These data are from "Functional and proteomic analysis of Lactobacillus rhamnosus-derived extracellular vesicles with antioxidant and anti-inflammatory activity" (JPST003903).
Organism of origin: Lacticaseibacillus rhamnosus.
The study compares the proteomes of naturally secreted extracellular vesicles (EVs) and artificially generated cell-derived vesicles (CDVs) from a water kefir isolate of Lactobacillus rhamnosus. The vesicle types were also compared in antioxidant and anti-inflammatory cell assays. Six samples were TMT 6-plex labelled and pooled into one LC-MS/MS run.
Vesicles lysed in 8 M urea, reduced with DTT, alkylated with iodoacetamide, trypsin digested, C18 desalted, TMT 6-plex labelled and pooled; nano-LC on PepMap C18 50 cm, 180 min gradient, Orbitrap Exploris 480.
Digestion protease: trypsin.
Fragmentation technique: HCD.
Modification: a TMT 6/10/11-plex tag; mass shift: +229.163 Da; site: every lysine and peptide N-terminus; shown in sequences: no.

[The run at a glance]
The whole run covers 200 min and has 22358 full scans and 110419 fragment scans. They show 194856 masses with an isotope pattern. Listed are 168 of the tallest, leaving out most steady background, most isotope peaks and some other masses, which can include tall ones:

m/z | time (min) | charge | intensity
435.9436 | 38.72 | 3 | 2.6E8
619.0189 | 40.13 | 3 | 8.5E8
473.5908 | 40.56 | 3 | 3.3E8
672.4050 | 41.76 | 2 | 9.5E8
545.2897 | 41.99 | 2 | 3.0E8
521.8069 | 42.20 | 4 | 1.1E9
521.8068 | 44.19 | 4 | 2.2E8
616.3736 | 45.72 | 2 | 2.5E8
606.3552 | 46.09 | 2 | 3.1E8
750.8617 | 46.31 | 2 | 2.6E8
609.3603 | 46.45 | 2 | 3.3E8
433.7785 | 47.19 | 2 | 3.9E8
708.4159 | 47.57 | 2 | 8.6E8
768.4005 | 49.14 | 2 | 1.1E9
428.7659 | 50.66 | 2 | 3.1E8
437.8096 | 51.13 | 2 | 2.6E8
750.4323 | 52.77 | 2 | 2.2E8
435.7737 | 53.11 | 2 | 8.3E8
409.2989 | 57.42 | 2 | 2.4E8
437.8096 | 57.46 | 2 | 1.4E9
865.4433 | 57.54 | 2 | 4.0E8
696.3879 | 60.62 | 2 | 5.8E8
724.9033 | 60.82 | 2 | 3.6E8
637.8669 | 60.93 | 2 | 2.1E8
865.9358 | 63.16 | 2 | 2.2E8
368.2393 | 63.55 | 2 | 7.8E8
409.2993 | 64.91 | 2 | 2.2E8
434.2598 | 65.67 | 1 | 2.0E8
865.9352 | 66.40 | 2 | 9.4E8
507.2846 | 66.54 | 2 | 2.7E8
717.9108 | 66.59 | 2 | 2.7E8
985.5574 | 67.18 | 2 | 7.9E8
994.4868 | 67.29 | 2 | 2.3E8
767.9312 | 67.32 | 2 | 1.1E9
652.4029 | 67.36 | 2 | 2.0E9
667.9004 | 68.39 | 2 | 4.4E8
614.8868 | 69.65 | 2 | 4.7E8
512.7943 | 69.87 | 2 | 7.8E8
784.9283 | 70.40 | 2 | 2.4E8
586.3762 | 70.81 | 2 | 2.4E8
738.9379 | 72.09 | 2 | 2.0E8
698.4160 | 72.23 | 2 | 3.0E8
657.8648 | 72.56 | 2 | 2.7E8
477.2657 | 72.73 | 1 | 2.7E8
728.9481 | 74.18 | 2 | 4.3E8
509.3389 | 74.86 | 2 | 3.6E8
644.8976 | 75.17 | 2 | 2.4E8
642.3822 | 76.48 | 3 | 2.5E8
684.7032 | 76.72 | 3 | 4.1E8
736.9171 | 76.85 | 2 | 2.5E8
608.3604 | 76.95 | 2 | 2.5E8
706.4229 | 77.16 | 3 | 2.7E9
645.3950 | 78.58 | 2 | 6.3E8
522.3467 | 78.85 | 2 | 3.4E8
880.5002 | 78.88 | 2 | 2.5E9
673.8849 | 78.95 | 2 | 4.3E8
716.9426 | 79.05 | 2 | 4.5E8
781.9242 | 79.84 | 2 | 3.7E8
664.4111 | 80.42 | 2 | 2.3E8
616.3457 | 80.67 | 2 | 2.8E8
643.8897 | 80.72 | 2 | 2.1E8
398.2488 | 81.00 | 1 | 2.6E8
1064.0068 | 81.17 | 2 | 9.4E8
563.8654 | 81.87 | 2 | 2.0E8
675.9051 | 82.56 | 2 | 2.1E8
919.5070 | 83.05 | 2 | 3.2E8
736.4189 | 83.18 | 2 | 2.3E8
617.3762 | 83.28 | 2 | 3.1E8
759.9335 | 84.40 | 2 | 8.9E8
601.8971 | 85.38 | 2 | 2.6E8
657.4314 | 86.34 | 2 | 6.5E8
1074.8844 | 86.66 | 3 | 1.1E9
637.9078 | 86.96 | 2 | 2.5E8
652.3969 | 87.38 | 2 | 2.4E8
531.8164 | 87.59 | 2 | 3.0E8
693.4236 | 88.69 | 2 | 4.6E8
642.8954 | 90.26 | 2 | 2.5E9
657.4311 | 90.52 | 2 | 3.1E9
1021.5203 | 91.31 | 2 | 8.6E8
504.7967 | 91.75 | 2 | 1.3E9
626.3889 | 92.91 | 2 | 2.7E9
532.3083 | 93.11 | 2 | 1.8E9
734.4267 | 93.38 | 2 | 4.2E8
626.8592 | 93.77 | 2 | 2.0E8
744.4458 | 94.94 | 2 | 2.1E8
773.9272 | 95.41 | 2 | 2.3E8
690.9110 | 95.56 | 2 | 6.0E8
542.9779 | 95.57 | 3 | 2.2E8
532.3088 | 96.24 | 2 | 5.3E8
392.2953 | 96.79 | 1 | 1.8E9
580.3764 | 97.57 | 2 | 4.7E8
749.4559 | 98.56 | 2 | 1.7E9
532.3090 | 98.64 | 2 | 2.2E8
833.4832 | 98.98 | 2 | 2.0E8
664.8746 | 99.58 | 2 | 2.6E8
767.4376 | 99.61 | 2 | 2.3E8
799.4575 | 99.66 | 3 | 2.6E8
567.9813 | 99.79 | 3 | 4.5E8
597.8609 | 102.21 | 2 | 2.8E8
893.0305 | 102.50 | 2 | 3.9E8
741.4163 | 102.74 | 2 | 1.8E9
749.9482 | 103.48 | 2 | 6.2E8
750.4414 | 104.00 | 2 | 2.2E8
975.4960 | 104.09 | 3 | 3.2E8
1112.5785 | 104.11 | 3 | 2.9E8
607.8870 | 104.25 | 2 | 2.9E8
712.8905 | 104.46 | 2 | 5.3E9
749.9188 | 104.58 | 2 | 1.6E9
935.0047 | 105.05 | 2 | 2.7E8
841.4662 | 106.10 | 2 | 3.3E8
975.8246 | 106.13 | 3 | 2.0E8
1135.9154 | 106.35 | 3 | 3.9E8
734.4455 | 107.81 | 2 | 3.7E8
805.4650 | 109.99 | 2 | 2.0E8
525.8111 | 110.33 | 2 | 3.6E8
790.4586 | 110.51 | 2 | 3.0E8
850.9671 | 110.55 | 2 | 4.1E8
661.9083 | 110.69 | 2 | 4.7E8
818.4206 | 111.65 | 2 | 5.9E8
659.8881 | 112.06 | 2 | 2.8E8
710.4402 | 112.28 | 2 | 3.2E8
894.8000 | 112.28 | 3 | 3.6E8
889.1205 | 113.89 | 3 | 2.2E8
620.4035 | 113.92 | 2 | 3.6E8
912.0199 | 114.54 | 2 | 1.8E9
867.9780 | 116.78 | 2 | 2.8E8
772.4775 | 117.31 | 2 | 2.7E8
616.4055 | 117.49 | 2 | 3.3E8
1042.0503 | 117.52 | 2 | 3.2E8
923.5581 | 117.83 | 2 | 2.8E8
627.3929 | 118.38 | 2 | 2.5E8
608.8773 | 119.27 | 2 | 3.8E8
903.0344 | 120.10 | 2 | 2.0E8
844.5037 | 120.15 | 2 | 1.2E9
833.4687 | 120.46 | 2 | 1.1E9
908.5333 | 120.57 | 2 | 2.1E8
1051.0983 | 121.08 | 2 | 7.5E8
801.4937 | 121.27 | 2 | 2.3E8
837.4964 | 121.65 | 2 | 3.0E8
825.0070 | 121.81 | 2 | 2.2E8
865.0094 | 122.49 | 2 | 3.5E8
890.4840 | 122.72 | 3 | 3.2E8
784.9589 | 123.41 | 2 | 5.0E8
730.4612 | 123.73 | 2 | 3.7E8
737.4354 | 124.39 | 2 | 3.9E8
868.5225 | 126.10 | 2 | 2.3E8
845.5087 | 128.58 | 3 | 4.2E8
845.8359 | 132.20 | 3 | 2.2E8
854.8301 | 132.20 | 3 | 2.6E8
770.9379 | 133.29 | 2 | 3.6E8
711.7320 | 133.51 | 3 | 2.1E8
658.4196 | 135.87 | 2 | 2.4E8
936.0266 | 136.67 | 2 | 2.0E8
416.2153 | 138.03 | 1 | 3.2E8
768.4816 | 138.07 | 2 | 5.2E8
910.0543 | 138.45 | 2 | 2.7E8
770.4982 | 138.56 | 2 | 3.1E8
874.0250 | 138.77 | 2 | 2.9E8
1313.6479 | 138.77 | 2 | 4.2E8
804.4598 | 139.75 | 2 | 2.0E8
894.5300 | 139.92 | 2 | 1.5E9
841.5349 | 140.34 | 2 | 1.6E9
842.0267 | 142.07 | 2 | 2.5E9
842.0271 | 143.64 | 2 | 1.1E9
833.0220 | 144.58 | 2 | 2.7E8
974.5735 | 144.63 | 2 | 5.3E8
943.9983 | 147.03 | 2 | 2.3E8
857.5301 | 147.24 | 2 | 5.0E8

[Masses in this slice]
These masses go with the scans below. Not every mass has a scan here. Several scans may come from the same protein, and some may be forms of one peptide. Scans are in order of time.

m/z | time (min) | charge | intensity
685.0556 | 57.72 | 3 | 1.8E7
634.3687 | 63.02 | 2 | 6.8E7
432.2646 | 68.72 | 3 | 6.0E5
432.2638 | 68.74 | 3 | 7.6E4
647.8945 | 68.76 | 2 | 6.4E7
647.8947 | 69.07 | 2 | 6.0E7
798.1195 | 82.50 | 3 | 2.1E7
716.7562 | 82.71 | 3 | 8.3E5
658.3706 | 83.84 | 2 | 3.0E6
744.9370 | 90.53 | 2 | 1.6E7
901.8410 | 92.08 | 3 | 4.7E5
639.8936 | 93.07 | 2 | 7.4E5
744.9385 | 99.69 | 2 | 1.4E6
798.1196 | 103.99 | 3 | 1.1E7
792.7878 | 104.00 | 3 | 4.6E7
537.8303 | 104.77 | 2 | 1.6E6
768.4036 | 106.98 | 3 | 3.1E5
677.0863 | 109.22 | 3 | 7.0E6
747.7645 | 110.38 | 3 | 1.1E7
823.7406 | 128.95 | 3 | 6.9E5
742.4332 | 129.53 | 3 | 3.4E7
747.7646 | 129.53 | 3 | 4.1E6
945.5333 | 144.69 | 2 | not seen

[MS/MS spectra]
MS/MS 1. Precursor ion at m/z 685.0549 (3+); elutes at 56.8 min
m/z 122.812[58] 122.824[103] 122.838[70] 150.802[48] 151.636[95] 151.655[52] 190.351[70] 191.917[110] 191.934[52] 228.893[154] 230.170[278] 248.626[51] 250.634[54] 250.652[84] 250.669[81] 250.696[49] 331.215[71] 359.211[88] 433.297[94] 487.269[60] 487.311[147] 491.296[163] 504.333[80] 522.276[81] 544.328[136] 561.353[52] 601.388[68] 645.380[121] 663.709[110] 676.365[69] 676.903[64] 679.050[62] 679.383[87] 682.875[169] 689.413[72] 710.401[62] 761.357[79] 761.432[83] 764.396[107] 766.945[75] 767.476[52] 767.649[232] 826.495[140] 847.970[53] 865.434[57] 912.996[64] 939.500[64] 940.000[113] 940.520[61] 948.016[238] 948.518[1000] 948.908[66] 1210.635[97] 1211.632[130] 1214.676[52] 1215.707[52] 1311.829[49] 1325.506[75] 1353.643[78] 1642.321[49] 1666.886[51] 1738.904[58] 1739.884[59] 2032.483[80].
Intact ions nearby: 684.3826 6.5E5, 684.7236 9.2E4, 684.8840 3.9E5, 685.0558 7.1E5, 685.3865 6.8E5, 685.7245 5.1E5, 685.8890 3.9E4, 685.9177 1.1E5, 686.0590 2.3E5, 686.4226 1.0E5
Interpretation: EYIEAGKDQQGK
Estimated confidence: 0.99
Other candidates: n/a
Protein: Class II fructose-1,6-bisphosphate aldolase (fba, A0A0D6UFA6)
What each peak is: 230.170 [intact tag]; 331.215 [a(1)]; 359.211 [b(1)]; 433.297 [y(2)]; 522.276 [b(2)]; 544.328 [y(3)-NH3]; 561.353 [y(3)]; 645.380 [y(8)²⁺]; 679.050 [prec-H2O³⁺]; 679.383 [prec-NH3³⁺]; 682.875 [b(8)²⁺]; 689.413 [y(4)]; 764.396 [b(4)]; 847.970 [y(11)²⁺]

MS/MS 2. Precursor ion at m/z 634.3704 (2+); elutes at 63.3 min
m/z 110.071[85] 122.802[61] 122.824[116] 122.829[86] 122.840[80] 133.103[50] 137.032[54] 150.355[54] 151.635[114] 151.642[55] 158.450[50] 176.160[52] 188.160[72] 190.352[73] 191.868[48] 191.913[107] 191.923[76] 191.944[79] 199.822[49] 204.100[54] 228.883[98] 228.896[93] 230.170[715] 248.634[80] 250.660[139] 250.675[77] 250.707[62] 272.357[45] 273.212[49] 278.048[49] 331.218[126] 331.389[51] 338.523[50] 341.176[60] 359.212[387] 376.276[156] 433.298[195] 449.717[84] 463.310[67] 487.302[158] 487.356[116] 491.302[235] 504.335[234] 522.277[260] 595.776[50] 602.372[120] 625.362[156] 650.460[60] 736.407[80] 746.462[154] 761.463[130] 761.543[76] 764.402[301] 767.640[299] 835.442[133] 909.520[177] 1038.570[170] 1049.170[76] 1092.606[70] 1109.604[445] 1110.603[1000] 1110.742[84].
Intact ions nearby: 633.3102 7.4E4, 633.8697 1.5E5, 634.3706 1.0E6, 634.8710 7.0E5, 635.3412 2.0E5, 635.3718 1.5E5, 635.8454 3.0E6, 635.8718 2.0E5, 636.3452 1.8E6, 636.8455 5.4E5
Against scan 1, the neutral mass is about 785.42 Da lighter. The peaks in common include that scan's b(1), b(2), b(4) and y(2).
Interpretation: EYIEAGK
Estimated confidence: 0.99
Other candidates: n/a
Protein: Class II fructose-1,6-bisphosphate aldolase (fba, A0A0D6UFA6)
What each peak is: 230.170 [intact tag]; 331.218 [a(1)]; 359.212 [b(1)]; 376.276 [y(1)]; 433.298 [y(2)]; 504.335 [y(3)]; 522.277 [b(2)]; 625.362 [prec-H2O²⁺]; 736.407 [a(4)]; 746.462 [y(5)]; 764.402 [b(4)]; 835.442 [b(5)]; 909.520 [y(6)]

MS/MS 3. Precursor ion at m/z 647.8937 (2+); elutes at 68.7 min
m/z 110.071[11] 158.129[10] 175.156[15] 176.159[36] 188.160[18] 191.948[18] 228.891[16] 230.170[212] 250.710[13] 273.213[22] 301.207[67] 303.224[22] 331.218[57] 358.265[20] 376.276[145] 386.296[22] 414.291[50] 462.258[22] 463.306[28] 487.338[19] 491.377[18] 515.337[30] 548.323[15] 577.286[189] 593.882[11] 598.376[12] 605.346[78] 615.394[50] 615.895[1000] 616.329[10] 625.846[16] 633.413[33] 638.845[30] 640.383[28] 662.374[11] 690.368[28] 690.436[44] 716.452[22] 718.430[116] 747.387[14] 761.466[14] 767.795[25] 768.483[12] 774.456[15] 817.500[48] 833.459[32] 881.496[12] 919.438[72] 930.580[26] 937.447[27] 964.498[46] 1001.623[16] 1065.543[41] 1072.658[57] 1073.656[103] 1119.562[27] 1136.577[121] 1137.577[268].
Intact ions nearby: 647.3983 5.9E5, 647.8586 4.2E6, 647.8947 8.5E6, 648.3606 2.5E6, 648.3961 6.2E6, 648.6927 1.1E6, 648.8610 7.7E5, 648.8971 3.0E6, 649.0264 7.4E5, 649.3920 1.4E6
Interpretation: AITM[Oxidation]GISK
Estimated confidence: 0.90
Other candidates: n/a
Protein: Class II fructose-1,6-bisphosphate aldolase (fba, A0A0D6UFA6)
What each peak is: 230.170 [intact tag]; 273.213 [a(1)]; 301.207 [b(1)]; 358.265 [y(1)-H2O]; 376.276 [y(1)]; 386.296 [a(2)]; 414.291 [b(2)]; 463.306 [y(2)]; 515.337 [b(3)]; 598.376 [b(4)-CH4SO]; 615.895 [prec-CH4SO²⁺]; 633.413 [y(4)]; 662.374 [b(4)]; 716.452 [y(5)-CH4SO]; 768.483 [b(6)-CH4SO]; 817.500 [y(6)-CH4SO]; 881.496 [y(6)]; 930.580 [y(7)-CH4SO]

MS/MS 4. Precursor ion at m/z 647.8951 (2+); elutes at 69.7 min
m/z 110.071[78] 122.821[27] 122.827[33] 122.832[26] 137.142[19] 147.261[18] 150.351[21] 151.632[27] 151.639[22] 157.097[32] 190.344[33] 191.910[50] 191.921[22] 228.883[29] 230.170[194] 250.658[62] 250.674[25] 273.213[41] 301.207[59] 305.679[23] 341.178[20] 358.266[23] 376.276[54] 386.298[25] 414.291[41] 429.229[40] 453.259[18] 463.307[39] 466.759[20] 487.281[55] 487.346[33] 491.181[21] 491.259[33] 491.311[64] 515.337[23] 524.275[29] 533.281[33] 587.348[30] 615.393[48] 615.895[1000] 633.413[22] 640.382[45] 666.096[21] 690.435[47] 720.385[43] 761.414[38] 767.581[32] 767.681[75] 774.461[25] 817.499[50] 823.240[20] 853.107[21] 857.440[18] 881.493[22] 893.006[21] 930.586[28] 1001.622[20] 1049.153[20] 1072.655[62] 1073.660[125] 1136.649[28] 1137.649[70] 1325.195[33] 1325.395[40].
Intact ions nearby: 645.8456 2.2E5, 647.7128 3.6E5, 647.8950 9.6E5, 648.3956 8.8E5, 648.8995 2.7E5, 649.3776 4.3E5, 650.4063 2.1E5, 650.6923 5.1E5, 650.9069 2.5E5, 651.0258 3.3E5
The same precursor as scan 3. Shared peaks include scan 3's b(1), b(2), b(3), y(1), y(2), y(4) and y(6).
Interpretation: AITM[Oxidation]GISK
Estimated confidence: 0.90
Other candidates: n/a
Protein: Class II fructose-1,6-bisphosphate aldolase (fba, A0A0D6UFA6)
What each peak is: 230.170 [intact tag]; 273.213 [a(1)]; 301.207 [b(1)]; 358.266 [y(1)-H2O]; 376.276 [y(1)]; 386.298 [a(2)]; 414.291 [b(2)]; 463.307 [y(2)]; 487.346 [a(3)]; 515.337 [b(3)]; 615.895 [prec-CH4SO²⁺]; 633.413 [y(4)]; 817.499 [y(6)-CH4SO]; 881.493 [y(6)]; 930.586 [y(7)-CH4SO]

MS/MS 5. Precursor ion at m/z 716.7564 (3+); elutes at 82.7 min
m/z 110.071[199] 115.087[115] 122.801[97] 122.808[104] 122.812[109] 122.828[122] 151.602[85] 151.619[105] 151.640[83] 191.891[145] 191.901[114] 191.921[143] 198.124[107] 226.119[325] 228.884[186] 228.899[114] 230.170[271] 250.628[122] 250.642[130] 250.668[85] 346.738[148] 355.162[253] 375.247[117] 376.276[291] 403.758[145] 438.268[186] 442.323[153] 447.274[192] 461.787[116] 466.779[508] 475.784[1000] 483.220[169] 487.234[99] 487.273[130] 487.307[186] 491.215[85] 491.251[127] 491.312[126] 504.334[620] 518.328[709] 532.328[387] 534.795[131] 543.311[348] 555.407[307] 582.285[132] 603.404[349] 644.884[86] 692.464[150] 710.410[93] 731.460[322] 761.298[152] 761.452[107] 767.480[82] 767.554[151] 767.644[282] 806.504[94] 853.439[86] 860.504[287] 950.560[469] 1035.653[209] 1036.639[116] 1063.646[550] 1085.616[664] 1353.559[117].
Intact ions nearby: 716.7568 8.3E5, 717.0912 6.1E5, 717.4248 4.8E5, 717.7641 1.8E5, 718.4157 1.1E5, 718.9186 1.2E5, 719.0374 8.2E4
Interpretation: LVLHGGSGIPQEQVQK
Estimated confidence: 0.99
Other candidates: n/a
Protein: Class II fructose-1,6-bisphosphate aldolase (fba, A0A0D6UFA6)
What each peak is: 110.071 [immonium H]; 198.124 [internal PQ-CO]; 226.119 [internal PQ]; 230.170 [intact tag]; 346.738 [b(4)²⁺]; 355.162 [internal PQE]; 375.247 [b(5)²⁺]; 376.276 [y(1)]; 403.758 [b(6)²⁺]; 438.268 [b(7)-H2O²⁺]; 442.323 [b(2)]; 447.274 [b(7)²⁺]; 466.779 [b(8)-H2O²⁺]; 475.784 [b(8)²⁺]; 483.220 [internal PQEQ]; 487.307 [y(2)-NH3]; 504.334 [y(2)]; 532.328 [b(9)²⁺]; 534.795 [y(7)-NH3²⁺]; 543.311 [y(7)²⁺]; 555.407 [b(3)]; 582.285 [internal PQEQV]; 603.404 [y(3)]; 644.884 [b(11)²⁺]; 692.464 [b(4)]; 731.460 [y(4)]; 806.504 [b(6)]; 860.504 [y(5)]; 950.560 [b(8)]; 1035.653 [a(9)]; 1063.646 [b(9)]; 1085.616 [y(7)]

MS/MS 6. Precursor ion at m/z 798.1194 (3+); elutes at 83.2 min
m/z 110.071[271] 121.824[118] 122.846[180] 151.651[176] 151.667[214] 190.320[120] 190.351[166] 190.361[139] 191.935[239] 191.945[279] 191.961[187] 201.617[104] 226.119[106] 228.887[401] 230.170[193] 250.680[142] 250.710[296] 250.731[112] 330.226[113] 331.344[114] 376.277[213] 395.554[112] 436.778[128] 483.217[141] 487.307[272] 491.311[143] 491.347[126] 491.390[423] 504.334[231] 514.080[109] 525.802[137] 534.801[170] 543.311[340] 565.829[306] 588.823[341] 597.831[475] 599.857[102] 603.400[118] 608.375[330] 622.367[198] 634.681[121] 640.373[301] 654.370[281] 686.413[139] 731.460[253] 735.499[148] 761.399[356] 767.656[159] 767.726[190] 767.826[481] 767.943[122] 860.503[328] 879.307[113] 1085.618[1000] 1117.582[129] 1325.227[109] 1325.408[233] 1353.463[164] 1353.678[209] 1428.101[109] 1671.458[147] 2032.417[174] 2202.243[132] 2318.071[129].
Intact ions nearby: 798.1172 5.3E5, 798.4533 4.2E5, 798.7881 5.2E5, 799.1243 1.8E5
Relative to scan 5, the neutral mass is about 244.09 Da heavier. Shared peaks include that scan's y(1), y(2), y(3), y(4), y(5), y(7) and y(7)²⁺. Moved by the same mass, divided by the ion's charge: scan 5's b(2) to 686.413 (b(4) here), b(6)²⁺ to 525.802 (b(8)²⁺ here), b(8)²⁺ to 597.831 (b(10)²⁺ here), b(9)²⁺ to 654.370 (b(11)²⁺ here).
Interpretation: M[Oxidation]PLVLHGGSGIPQEQVQK
Estimated confidence: 0.99
Other candidates: n/a
Protein: Class II fructose-1,6-bisphosphate aldolase (fba, A0A0D6UFA6)
What each peak is: 110.071 [immonium H]; 230.170 [intact tag]; 376.277 [y(1)]; 483.217 [internal PQEQ]; 487.307 [y(2)-NH3]; 504.334 [y(2)]; 525.802 [b(8)²⁺]; 534.801 [y(7)-NH3²⁺]; 543.311 [y(7)²⁺]; 588.823 [b(10)-H2O²⁺]; 597.831 [b(10)²⁺]; 599.857 [y(8)²⁺]; 603.400 [y(3)]; 640.373 [y(16)³⁺]; 654.370 [b(11)²⁺]; 686.413 [b(4)]; 731.460 [y(4)]; 735.499 [b(5)-CH4SO]; 860.503 [y(5)]; 1085.618 [y(7)]

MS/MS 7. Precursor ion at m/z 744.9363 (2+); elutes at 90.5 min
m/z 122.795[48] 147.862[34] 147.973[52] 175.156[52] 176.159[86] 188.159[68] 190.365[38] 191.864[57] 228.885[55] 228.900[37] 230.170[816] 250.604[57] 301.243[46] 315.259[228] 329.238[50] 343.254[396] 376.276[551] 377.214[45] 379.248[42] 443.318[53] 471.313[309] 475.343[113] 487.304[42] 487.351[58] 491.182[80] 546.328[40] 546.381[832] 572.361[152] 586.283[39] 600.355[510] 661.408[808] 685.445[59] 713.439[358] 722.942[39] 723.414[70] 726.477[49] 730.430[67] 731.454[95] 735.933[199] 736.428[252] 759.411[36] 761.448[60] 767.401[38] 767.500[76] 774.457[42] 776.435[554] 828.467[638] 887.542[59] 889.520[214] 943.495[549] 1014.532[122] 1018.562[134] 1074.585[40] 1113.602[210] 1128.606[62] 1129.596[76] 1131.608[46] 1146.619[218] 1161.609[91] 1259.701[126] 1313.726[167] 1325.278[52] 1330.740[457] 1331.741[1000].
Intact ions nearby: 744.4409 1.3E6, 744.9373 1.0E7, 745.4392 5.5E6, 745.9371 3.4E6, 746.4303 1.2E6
Interpretation: LQELN[Deamidated]DAVK
Estimated confidence: 0.99
Other candidates: n/a
Protein: Class II fructose-1,6-bisphosphate aldolase (fba, A0A0D6UFA6)
What each peak is: 230.170 [intact tag]; 315.259 [a(1)]; 343.254 [b(1)]; 376.276 [y(1)]; 443.318 [a(2)]; 471.313 [b(2)]; 475.343 [y(2)]; 546.381 [y(3)]; 572.361 [a(3)]; 600.355 [b(3)]; 661.408 [y(4)]; 685.445 [a(4)]; 713.439 [b(4)]; 735.933 [prec-H2O²⁺]; 736.428 [prec-NH3²⁺]; 759.411 [y(5)-NH3]; 776.435 [y(5)]; 828.467 [b(5)]; 889.520 [y(6)]; 943.495 [b(6)]; 1014.532 [b(7)]; 1018.562 [y(7)]; 1113.602 [b(8)]; 1128.606 [y(8)-H2O]; 1129.596 [y(8)-NH3]; 1146.619 [y(8)]

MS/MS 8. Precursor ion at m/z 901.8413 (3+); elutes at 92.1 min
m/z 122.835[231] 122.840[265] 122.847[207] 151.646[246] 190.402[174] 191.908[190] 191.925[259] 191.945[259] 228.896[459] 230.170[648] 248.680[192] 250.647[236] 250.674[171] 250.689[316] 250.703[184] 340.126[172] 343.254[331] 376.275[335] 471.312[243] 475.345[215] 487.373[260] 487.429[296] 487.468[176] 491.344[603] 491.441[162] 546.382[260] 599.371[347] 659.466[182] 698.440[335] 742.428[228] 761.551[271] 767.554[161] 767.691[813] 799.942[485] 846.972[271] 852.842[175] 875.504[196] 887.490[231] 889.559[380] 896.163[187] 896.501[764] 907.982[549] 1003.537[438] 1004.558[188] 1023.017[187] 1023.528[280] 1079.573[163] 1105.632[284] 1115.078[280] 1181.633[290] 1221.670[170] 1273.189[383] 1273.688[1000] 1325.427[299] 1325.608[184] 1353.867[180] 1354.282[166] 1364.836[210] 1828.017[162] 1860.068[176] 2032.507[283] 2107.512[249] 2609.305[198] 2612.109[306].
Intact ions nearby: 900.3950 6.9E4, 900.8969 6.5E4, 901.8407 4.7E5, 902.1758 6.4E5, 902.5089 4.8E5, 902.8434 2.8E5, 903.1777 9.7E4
Interpretation: IQQVPSEKDDTDTELAVK
Estimated confidence: 0.99
Other candidates: n/a
Protein: Thiamine diphosphokinase (CYJ91_01160, A0AAP8J0Y7)
What each peak is: 230.170 [intact tag]; 343.254 [b(1)]; 376.275 [y(1)]; 471.312 [b(2)]; 475.345 [y(2)]; 546.382 [y(3)]; 599.371 [b(3)]; 659.466 [y(4)]; 698.440 [b(4)]; 742.428 [b(9)²⁺]; 799.942 [b(10)²⁺]; 846.972 [y(11)²⁺]; 889.559 [y(6)]; 896.163 [prec-NH3³⁺]; 907.982 [b(12)²⁺]; 1003.537 [y(14)²⁺]; 1023.017 [b(14)²⁺]; 1079.573 [b(15)²⁺]; 1105.632 [y(8)]; 1115.078 [b(16)²⁺]

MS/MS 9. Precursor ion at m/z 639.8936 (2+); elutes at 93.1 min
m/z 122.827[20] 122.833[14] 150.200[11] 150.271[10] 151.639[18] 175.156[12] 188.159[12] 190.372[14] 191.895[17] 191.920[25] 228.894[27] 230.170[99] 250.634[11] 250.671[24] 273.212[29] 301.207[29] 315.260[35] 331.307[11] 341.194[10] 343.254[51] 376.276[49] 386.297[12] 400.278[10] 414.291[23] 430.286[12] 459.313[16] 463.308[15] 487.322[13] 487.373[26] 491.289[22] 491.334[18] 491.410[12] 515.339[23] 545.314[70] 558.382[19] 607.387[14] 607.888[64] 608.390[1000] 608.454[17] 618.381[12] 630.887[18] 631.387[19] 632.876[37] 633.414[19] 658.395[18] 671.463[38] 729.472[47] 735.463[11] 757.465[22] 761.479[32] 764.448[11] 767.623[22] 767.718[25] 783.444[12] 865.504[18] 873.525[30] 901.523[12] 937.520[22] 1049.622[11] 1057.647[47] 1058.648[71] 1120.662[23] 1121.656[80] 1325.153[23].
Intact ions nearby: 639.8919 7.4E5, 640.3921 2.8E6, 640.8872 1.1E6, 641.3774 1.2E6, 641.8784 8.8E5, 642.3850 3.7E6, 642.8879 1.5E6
Against scan 3, this peptide measures about 16.00 Da lighter. The peaks in common include that scan's b(1), b(2), b(3), y(1), y(2) and y(4). Moved by the same mass: scan 3's y(6) to 865.504.
Interpretation: AITMGISK
Estimated confidence: 0.90
Other candidates: n/a
Protein: Class II fructose-1,6-bisphosphate aldolase (fba, A0A0D6UFA6)
What each peak is: 230.170 [intact tag]; 273.212 [a(1)]; 301.207 [b(1)]; 376.276 [y(1)]; 386.297 [a(2)]; 414.291 [b(2)]; 463.308 [y(2)]; 515.339 [b(3)]; 558.382 [y(3)-H2O]; 630.887 [prec-H2O²⁺]; 631.387 [prec-NH3²⁺]; 633.414 [y(4)]; 764.448 [y(5)]; 865.504 [y(6)]

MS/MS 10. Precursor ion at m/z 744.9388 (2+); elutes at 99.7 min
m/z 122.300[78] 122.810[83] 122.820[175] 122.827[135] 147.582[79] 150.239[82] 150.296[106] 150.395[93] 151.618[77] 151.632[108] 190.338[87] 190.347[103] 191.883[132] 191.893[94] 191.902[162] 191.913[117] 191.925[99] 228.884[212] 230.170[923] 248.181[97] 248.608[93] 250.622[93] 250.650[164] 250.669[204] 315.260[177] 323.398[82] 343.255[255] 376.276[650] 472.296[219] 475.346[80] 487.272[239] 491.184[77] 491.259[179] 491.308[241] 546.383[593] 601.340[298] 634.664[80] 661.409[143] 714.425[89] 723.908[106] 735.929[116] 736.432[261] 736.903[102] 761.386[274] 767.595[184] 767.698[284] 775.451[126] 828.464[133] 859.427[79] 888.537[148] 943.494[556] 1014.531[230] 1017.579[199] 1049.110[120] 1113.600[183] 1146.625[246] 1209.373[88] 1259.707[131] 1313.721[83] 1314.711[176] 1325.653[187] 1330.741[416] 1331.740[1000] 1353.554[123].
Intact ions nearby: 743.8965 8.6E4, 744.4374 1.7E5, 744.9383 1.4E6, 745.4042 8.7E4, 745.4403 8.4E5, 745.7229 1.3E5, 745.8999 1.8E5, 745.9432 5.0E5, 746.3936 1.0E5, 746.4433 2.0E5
Same precursor as scan 7, but 9 min later. A modification may sit on another residue here, which would move the fragments between the two sites. Recurring here: that scan's b(6), b(7), b(8), y(1), y(2), y(3), y(4) and y(8).
Interpretation: LQ[Deamidated]ELNDAVK
Estimated confidence: 0.99
Other candidates: n/a
Protein: Class II fructose-1,6-bisphosphate aldolase (fba, A0A0D6UFA6)
What each peak is: 230.170 [intact tag]; 315.260 [a(1)]; 343.255 [b(1)]; 376.276 [y(1)]; 472.296 [b(2)]; 475.346 [y(2)]; 546.383 [y(3)]; 601.340 [b(3)]; 661.409 [y(4)]; 714.425 [b(4)]; 735.929 [prec-H2O²⁺]; 736.432 [prec-NH3²⁺]; 775.451 [y(5)]; 828.464 [b(5)]; 888.537 [y(6)]; 943.494 [b(6)]; 1014.531 [b(7)]; 1017.579 [y(7)]; 1113.600 [b(8)]; 1146.625 [y(8)]

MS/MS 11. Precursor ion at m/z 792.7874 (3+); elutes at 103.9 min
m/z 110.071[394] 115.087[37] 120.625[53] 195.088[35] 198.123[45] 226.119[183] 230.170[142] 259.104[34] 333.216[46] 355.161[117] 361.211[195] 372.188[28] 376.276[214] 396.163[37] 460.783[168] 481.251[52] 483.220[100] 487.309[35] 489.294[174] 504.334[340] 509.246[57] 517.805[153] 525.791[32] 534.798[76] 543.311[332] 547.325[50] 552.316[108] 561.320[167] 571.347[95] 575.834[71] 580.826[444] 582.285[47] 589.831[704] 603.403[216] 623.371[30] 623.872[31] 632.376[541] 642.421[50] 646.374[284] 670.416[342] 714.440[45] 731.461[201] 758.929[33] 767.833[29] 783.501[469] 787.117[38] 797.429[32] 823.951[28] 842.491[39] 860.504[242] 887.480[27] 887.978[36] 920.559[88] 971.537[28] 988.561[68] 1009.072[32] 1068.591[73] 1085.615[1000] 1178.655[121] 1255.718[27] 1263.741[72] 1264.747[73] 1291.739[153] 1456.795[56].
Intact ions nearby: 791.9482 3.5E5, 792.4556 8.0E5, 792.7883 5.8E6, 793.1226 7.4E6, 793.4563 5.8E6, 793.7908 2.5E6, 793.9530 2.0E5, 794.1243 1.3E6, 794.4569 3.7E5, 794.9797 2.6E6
Against scan 6, the neutral mass is about 16.00 Da lighter. The peaks in common include scan 6's y(1), y(2), y(3), y(4), y(5), y(7) and y(7)²⁺. Shifted by that mass, divided by the ion's charge: scan 6's b(4) to 670.416, b(8)²⁺ to 517.805, b(10)²⁺ to 589.831, b(11)²⁺ to 646.374.
Interpretation: MPLVLHGGSGIPQEQVQK
Estimated confidence: 0.99
Other candidates: n/a
Protein: Class II fructose-1,6-bisphosphate aldolase (fba, A0A0D6UFA6)
What each peak is: 110.071 [immonium H]; 195.088 [internal HG]; 198.123 [internal PQ-CO]; 226.119 [internal PQ]; 230.170 [intact tag]; 259.104 [internal GGSG]; 333.216 [a(1)]; 355.161 [internal PQE]; 361.211 [b(1)]; 376.276 [y(1)]; 460.783 [b(6)²⁺]; 483.220 [internal PQEQ]; 487.309 [y(2)-NH3]; 489.294 [b(7)²⁺]; 504.334 [y(2)]; 517.805 [b(8)²⁺]; 534.798 [y(7)-NH3²⁺]; 543.311 [y(7)²⁺]; 552.316 [b(9)-H2O²⁺]; 561.320 [b(9)²⁺]; 571.347 [b(3)]; 580.826 [b(10)-H2O²⁺]; 582.285 [internal PQEQV]; 589.831 [b(10)²⁺]; 603.403 [y(3)]; 642.421 [a(4)]; 646.374 [b(11)²⁺]; 670.416 [b(4)]; 714.440 [y(4)-NH3]; 731.461 [y(4)]; 758.929 [b(13)²⁺]; 783.501 [b(5)]; 787.117 [prec-NH3³⁺]; 797.429 [y(13)²⁺]; 842.491 [y(5)-H2O]; 860.504 [y(5)]; 887.480 [b(15)²⁺]; 887.978 [b(15)²⁺ 13C]; 920.559 [b(6)]; 971.537 [y(6)-NH3]; 988.561 [y(6)]; 1068.591 [y(7)-NH3]; 1085.615 [y(7)]; 1178.655 [b(10)]; 1255.718 [y(9)]; 1263.741 [a(11)]; 1264.747 [a(11) 13C]; 1291.739 [b(11)]; 1456.795 [y(12)]

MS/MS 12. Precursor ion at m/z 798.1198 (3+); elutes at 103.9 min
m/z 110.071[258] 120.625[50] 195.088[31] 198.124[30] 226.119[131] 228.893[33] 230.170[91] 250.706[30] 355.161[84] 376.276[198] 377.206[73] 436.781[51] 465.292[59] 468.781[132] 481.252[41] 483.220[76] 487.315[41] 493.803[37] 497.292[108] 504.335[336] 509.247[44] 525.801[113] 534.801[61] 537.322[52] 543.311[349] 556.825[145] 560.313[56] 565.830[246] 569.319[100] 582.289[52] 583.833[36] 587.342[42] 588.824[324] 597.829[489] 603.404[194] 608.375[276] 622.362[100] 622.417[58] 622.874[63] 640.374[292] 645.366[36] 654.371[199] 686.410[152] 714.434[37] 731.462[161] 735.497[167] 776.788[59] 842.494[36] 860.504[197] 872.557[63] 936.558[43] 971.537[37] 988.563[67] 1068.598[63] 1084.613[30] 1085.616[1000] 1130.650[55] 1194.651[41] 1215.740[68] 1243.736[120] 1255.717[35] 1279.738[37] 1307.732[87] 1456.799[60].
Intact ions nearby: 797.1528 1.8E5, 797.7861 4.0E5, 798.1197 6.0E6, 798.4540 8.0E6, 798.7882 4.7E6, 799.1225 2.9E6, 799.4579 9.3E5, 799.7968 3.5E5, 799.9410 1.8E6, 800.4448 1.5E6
Same precursor as scan 6, but 21 min later. The peaks in common include scan 6's b(11)²⁺, y(1), y(2), y(3), y(4), y(5), y(7) and y(7)²⁺.
Interpretation: M[Oxidation]PLVLHGGSGIPQEQVQK
Estimated confidence: 0.99
Other candidates: n/a
Protein: Class II fructose-1,6-bisphosphate aldolase (fba, A0A0D6UFA6)
What each peak is: 110.071 [immonium H]; 195.088 [internal HG]; 198.124 [internal PQ-CO]; 226.119 [internal PQ]; 230.170 [intact tag]; 355.161 [internal PQE]; 376.276 [y(1)]; 377.206 [b(1)]; 468.781 [b(6)²⁺]; 483.220 [internal PQEQ]; 497.292 [b(7)²⁺]; 504.335 [y(2)]; 525.801 [b(8)²⁺]; 534.801 [y(7)-NH3²⁺]; 543.311 [y(7)²⁺]; 560.313 [b(9)-H2O²⁺]; 569.319 [b(9)²⁺]; 582.289 [internal PQEQV]; 587.342 [b(3)]; 588.824 [b(10)-H2O²⁺]; 597.829 [b(10)²⁺]; 603.404 [y(3)]; 622.417 [b(4)-CH4SO]; 645.366 [b(11)-H2O²⁺]; 654.371 [b(11)²⁺]; 686.410 [b(4)]; 714.434 [y(4)-NH3]; 731.462 [y(4)]; 735.497 [b(5)-CH4SO]; 776.788 [prec-CH4SO³⁺]; 842.494 [y(5)-H2O]; 860.504 [y(5)]; 872.557 [b(6)-CH4SO]; 936.558 [b(6)]; 971.537 [y(6)-NH3]; 988.563 [y(6)]; 1068.598 [y(7)-NH3]; 1085.616 [y(7)]; 1130.650 [b(10)-CH4SO]; 1194.651 [b(10)]; 1243.736 [b(11)-CH4SO]; 1255.717 [y(9)]; 1279.738 [a(11)]; 1307.732 [b(11)]; 1456.799 [y(12)]

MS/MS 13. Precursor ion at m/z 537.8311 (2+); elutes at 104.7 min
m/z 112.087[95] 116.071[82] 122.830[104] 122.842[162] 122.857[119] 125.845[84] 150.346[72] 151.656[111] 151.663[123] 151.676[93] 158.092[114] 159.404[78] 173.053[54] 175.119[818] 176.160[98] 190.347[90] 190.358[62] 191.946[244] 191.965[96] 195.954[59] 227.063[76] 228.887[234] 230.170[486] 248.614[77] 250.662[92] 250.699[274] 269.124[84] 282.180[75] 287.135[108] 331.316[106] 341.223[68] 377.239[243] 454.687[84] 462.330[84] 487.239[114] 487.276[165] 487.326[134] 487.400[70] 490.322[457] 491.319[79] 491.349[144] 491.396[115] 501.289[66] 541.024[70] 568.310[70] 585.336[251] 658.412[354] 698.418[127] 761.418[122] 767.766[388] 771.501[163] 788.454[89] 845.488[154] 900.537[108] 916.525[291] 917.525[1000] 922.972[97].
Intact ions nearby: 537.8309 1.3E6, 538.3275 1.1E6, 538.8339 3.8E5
Interpretation: FLPAIER
Estimated confidence: 0.95
Other candidates: n/a
Protein: Thiamine diphosphokinase (CYJ91_01160, A0AAP8J0Y7)
What each peak is: 112.087 [immonium R-NH3]; 158.092 [y(1)-NH3]; 175.119 [y(1)]; 230.170 [intact tag]; 282.180 [internal LPA]; 287.135 [y(2)-NH3]; 377.239 [b(1)]; 462.330 [a(2)]; 490.322 [b(2)]; 568.310 [y(5)-NH3]; 585.336 [y(5)]; 658.412 [b(4)]; 698.418 [y(6)]; 771.501 [b(5)]; 900.537 [b(6)]

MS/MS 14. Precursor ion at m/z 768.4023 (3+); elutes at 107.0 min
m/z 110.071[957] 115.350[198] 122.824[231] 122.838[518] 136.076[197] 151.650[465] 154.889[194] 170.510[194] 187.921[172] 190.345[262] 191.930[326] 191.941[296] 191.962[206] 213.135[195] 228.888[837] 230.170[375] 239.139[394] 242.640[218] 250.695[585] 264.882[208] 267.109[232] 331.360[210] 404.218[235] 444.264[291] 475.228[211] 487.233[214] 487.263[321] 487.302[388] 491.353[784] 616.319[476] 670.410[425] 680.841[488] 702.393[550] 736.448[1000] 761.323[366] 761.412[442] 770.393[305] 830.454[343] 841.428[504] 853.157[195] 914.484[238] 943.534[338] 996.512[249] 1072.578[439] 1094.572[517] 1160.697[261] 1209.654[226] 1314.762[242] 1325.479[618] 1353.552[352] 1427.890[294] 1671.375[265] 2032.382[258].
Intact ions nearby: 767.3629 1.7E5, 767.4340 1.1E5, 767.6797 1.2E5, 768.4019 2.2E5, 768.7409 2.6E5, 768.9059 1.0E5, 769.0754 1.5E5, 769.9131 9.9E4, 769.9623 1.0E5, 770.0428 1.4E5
Interpretation: VDYYAPGVHEIQPLPGYR
Estimated confidence: 0.90
Other candidates: n/a
Protein: Thiamine diphosphokinase (CYJ91_01160, A0AAP8J0Y7)
What each peak is: 110.071 [immonium H]; 136.076 [immonium Y]; 230.170 [intact tag]; 444.264 [b(2)]; 475.228 [y(4)-NH3]; 616.319 [b(9)²⁺]; 680.841 [b(10)²⁺]; 702.393 [y(6)]; 770.393 [b(4)]; 830.454 [y(7)]; 841.428 [b(5)]; 943.534 [y(8)]; 1072.578 [y(9)]; 1094.572 [b(8)]

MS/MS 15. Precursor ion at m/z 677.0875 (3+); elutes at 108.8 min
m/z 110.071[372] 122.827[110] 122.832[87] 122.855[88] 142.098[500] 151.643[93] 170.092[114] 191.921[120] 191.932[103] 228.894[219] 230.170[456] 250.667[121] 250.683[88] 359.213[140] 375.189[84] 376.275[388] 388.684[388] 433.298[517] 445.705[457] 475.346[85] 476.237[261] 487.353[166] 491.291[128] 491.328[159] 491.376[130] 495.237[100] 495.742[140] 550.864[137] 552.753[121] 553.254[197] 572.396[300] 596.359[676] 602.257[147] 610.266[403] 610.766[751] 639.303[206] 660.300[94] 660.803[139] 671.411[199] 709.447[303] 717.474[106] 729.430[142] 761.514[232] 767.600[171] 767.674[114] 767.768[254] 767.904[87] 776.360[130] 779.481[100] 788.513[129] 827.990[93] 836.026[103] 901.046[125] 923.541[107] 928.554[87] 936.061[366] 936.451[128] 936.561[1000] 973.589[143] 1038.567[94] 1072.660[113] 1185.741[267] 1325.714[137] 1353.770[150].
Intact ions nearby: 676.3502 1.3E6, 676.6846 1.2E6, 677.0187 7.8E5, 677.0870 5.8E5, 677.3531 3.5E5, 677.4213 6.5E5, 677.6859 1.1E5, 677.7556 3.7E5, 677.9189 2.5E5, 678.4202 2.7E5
Interpretation: EITGWIGNKPVK
Estimated confidence: 0.90
Other candidates: n/a
Protein: Class II fructose-1,6-bisphosphate aldolase (fba, A0A0D6UFA6)
What each peak is: 230.170 [intact tag]; 359.213 [b(1)]; 376.275 [y(1)]; 475.346 [y(2)]; 550.864 [y(6)²⁺]; 572.396 [y(3)]; 671.411 [prec-NH3³⁺]; 729.430 [b(9)²⁺]; 779.481 [y(10)²⁺]; 836.026 [y(11)²⁺]
Likely interfering peptide: MDYHNVDDVLYGK, 3+, precursor 676.35. Ions: 433.298 [y(2)]; 476.237 [b(2)]; 596.359 [y(3)]; 639.303 [b(3)]; 709.447 [y(4)]; 776.360 [b(4)]; 923.541 [y(6)]; 1038.567 [y(7)]

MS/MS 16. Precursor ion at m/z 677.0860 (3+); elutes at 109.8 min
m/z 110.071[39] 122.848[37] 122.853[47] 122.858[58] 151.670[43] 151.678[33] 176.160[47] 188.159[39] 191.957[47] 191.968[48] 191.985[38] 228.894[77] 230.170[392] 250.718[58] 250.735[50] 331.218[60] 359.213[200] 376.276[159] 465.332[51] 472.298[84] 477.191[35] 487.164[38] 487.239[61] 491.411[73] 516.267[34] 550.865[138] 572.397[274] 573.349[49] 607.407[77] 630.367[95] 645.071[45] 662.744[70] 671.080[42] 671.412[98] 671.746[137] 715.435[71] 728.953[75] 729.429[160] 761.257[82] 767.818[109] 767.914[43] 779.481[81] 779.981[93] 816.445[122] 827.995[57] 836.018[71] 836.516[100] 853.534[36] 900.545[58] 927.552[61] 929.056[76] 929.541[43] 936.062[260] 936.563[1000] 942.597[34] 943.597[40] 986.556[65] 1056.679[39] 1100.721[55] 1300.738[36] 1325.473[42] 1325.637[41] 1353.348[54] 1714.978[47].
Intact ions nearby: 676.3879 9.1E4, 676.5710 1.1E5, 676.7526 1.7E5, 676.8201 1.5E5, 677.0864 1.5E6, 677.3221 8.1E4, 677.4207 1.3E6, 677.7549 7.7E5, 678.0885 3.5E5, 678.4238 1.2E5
Same precursor as scan 15. Shared peaks include scan 15's b(1), b(9)²⁺, y(1), y(3), y(6)²⁺, y(10)²⁺ and y(11)²⁺.
Interpretation: EITGWIGNKPVK
Estimated confidence: 0.99
Other candidates: n/a
Protein: Class II fructose-1,6-bisphosphate aldolase (fba, A0A0D6UFA6)
What each peak is: 230.170 [intact tag]; 331.218 [a(1)]; 359.213 [b(1)]; 376.276 [y(1)]; 465.332 [y(4)²⁺]; 472.298 [b(2)]; 550.865 [y(6)²⁺]; 572.397 [y(3)]; 573.349 [b(3)]; 607.407 [y(7)²⁺]; 630.367 [b(4)]; 671.080 [prec-H2O³⁺]; 671.412 [prec-NH3³⁺]; 671.746 [prec-NH3³⁺ 13C]; 728.953 [y(9)²⁺]; 729.429 [b(9)²⁺]; 779.481 [y(10)²⁺]; 779.981 [y(10)²⁺ 13C]; 816.445 [b(5)]; 836.018 [y(11)²⁺]; 836.516 [y(11)²⁺ 13C]; 929.541 [b(6)]; 986.556 [b(7)]; 1100.721 [y(6)]

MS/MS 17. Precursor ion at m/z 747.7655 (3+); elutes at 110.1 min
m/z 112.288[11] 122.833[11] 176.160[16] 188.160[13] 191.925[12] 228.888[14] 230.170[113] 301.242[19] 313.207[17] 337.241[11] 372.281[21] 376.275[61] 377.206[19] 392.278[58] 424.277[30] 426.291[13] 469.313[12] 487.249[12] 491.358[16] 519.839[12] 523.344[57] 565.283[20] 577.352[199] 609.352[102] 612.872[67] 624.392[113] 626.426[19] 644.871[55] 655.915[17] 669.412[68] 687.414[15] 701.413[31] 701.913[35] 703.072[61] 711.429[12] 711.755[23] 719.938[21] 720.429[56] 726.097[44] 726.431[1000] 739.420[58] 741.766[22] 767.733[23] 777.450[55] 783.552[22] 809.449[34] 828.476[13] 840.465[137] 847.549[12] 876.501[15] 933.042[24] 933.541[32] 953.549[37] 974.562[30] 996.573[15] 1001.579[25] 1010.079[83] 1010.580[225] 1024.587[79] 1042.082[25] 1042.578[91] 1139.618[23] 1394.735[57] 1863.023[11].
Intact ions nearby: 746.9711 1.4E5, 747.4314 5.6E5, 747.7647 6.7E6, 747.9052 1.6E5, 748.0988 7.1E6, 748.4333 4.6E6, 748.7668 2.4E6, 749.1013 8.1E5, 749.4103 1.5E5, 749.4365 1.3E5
Interpretation: M[Oxidation]LKPGTDAITDTFK
Estimated confidence: 0.99
Other candidates: n/a
Protein: Class II fructose-1,6-bisphosphate aldolase (fba, A0A0D6UFA6)
What each peak is: 230.170 [intact tag]; 376.275 [y(1)]; 377.206 [b(1)]; 424.277 [b(3)²⁺]; 426.291 [b(2)-CH4SO]; 523.344 [y(2)]; 609.352 [b(7)²⁺]; 624.392 [y(3)]; 644.871 [b(8)²⁺]; 701.413 [b(9)²⁺]; 701.913 [b(9)²⁺ 13C]; 726.431 [prec-CH4SO³⁺]; 739.420 [y(4)]; 741.766 [prec-H2O³⁺]; 783.552 [b(3)-CH4SO]; 809.449 [b(11)²⁺]; 840.465 [y(5)]; 847.549 [b(3)]; 876.501 [y(12)²⁺]; 933.042 [y(13)²⁺]; 933.541 [y(13)²⁺ 13C]; 953.549 [y(6)]; 1024.587 [y(7)]; 1139.618 [y(8)]; 1394.735 [y(11)]

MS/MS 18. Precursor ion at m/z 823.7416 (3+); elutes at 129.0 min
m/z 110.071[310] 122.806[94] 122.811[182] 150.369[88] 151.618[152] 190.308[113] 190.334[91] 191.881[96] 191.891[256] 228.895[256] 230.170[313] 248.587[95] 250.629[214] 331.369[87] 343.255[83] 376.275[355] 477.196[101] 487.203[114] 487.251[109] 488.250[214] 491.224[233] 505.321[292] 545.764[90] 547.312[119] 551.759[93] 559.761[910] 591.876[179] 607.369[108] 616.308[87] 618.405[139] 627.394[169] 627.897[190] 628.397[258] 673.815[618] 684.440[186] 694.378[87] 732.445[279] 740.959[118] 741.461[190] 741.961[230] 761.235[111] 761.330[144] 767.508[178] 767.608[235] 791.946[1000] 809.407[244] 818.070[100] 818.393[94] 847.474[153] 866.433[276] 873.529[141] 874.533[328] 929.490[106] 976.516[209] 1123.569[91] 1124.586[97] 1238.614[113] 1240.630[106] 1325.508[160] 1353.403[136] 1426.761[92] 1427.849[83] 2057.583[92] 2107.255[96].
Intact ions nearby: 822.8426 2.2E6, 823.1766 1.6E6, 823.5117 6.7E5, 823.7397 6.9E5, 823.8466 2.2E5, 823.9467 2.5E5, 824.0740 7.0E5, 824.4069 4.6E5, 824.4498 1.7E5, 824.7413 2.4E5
Interpretation: SVMFDGHDLDFEDNLEK
Estimated confidence: 0.99
Other candidates: n/a
Protein: Class II fructose-1,6-bisphosphate aldolase (fba, A0A0D6UFA6)
What each peak is: 110.071 [immonium H]; 230.170 [intact tag]; 376.275 [y(1)]; 505.321 [y(2)]; 547.312 [b(3)]; 559.761 [b(8)²⁺]; 616.308 [b(9)²⁺]; 618.405 [y(3)]; 673.815 [b(10)²⁺]; 694.378 [b(4)]; 732.445 [y(4)]; 809.407 [b(5)]; 818.070 [prec-NH3³⁺]; 847.474 [y(5)]; 866.433 [b(6)]; 976.516 [y(6)]; 1123.569 [y(7)]; 1238.614 [y(8)]

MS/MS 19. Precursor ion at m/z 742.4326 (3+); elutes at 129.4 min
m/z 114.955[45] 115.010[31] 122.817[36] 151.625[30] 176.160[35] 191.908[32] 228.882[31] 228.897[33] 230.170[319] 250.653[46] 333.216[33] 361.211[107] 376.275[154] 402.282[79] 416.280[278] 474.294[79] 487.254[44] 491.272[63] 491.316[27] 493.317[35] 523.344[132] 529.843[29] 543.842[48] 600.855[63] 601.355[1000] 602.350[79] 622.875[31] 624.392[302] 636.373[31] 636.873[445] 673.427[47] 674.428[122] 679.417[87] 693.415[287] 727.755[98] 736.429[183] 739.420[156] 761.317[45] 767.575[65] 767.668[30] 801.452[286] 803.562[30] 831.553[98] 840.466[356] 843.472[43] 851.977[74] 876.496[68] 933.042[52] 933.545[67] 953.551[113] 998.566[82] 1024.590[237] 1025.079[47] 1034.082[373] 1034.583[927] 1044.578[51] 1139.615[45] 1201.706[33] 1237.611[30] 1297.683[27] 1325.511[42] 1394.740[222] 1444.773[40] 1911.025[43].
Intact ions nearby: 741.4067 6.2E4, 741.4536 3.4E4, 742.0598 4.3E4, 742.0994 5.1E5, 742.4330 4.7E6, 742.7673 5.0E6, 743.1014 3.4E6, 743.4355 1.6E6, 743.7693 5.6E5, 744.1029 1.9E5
Compared with scan 17, this peptide measures about 16.00 Da lighter. Recurring here: scan 17's y(4), y(5), y(6), y(7), y(8), y(11), y(12)²⁺ and y(13)²⁺. Shifted by that mass, divided by the ion's charge: that scan's b(1) to 361.211, b(3) to 831.553, b(3)²⁺ to 416.280, b(7)²⁺ to 601.355, b(8)²⁺ to 636.873.
Interpretation: MLKPGTDAITDTFK
Estimated confidence: 0.99
Other candidates: n/a
Protein: Class II fructose-1,6-bisphosphate aldolase (fba, A0A0D6UFA6)
What each peak is: 230.170 [intact tag]; 333.216 [a(1)]; 361.211 [b(1)]; 376.275 [y(1)]; 416.280 [b(3)²⁺]; 474.294 [b(2)]; 493.317 [b(5)²⁺]; 523.344 [y(2)]; 543.842 [b(6)²⁺]; 601.355 [b(7)²⁺]; 624.392 [y(3)]; 636.873 [b(8)²⁺]; 693.415 [b(9)²⁺]; 736.429 [prec-H2O³⁺]; 739.420 [y(4)]; 801.452 [b(11)²⁺]; 803.562 [a(3)]; 831.553 [b(3)]; 840.466 [y(5)]; 851.977 [b(12)²⁺]; 876.496 [y(12)²⁺]; 933.042 [y(13)²⁺]; 933.545 [y(13)²⁺ 13C]; 953.551 [y(6)]; 1024.590 [y(7)]; 1139.615 [y(8)]; 1201.706 [b(7)]; 1297.683 [y(10)]; 1394.740 [y(11)]

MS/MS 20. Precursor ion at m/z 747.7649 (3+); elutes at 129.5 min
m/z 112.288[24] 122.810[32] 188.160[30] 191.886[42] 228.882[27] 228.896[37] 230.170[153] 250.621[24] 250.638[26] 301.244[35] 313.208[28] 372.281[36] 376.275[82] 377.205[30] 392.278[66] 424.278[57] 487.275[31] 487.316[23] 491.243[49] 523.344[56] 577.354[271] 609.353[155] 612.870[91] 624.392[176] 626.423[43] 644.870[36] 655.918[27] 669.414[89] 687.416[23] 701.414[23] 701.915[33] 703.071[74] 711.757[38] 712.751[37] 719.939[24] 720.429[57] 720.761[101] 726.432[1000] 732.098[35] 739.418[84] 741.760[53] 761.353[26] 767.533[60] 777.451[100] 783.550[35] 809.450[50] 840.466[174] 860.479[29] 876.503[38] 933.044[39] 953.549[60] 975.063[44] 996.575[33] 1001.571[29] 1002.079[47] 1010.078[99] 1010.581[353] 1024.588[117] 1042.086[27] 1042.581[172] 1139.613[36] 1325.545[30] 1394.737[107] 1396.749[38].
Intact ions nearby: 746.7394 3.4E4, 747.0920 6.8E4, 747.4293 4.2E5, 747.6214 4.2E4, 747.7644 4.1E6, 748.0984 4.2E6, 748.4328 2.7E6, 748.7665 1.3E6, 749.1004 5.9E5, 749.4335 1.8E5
The same precursor as scan 17, but 19 min later. Recurring here: that scan's y(4), y(5), y(6), y(7), y(8), y(11), y(12)²⁺ and y(13)²⁺.
Interpretation: M[Oxidation]LKPGTDAITDTFK
Estimated confidence: 0.99
Other candidates: n/a
Protein: Class II fructose-1,6-bisphosphate aldolase (fba, A0A0D6UFA6)
What each peak is: 230.170 [intact tag]; 376.275 [y(1)]; 377.205 [b(1)]; 424.278 [b(3)²⁺]; 523.344 [y(2)]; 609.353 [b(7)²⁺]; 624.392 [y(3)]; 644.870 [b(8)²⁺]; 701.414 [b(9)²⁺]; 701.915 [b(9)²⁺ 13C]; 726.432 [prec-CH4SO³⁺]; 739.418 [y(4)]; 741.760 [prec-H2O³⁺]; 783.550 [b(3)-CH4SO]; 809.450 [b(11)²⁺]; 840.466 [y(5)]; 876.503 [y(12)²⁺]; 933.044 [y(13)²⁺]; 953.549 [y(6)]; 1024.588 [y(7)]; 1139.613 [y(8)]; 1394.737 [y(11)]

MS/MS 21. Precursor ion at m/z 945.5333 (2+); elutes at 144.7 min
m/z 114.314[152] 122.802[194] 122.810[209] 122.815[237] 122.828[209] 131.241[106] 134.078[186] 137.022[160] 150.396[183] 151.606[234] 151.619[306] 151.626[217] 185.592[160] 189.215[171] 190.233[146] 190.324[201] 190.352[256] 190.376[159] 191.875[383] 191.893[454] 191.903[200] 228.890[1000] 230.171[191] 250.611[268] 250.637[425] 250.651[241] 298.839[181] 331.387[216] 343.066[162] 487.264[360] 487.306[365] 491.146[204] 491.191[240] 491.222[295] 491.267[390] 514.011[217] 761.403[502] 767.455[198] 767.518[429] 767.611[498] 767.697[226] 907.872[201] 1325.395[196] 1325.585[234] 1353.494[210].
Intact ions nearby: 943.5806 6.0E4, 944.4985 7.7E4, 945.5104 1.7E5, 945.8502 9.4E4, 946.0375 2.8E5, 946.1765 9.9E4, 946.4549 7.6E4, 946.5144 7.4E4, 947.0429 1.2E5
Interpretation: no peptide assigned

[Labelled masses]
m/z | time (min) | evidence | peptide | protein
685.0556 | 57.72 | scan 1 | EYIEAGKDQQGK | fba
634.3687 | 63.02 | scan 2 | EYIEAGK | fba
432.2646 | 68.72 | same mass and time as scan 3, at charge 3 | AITM[Oxidation]GISK | fba
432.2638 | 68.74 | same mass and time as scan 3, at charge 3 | AITM[Oxidation]GISK | fba
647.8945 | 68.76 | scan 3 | AITM[Oxidation]GISK | fba
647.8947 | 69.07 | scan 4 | AITM[Oxidation]GISK | fba
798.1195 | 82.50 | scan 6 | M[Oxidation]PLVLHGGSGIPQEQVQK | fba
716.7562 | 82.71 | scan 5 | LVLHGGSGIPQEQVQK | fba
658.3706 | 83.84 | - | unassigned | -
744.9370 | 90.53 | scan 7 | LQELN[Deamidated]DAVK | fba
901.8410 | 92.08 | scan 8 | IQQVPSEKDDTDTELAVK | Thiamine diphosphokinase (A0AAP8J0Y7)
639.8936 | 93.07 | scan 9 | AITMGISK | fba
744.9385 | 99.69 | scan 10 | LQ[Deamidated]ELNDAVK | fba
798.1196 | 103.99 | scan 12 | M[Oxidation]PLVLHGGSGIPQEQVQK | fba
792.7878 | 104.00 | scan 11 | MPLVLHGGSGIPQEQVQK | fba
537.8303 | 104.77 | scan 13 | FLPAIER | Thiamine diphosphokinase (A0AAP8J0Y7)
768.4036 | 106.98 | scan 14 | VDYYAPGVHEIQPLPGYR | Thiamine diphosphokinase (A0AAP8J0Y7)
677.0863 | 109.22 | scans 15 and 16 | EITGWIGNKPVK | fba
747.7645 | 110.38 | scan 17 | M[Oxidation]LKPGTDAITDTFK | fba
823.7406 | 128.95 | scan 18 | SVMFDGHDLDFEDNLEK | fba
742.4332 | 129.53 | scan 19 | MLKPGTDAITDTFK | fba
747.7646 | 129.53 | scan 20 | M[Oxidation]LKPGTDAITDTFK | fba
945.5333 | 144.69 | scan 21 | unassigned | -

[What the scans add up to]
- Scans 1, 2, 3, 4, 5, 6, 7, 9, 10, 11, 12, 15, 16, 17, 18, 19 and 20: 9 peptides of Class II fructose-1,6-bisphosphate aldolase (fba, A0A0D6UFA6). These scans cover residues 102-118, 193-227, 244-255 and 262-287 of its 293 residues.
- Scans 8, 13 and 14: 3 peptides of Thiamine diphosphokinase (CYJ91_01160, A0AAP8J0Y7). These scans cover residues 68-85, 121-127 and 137-154 of its 222 residues.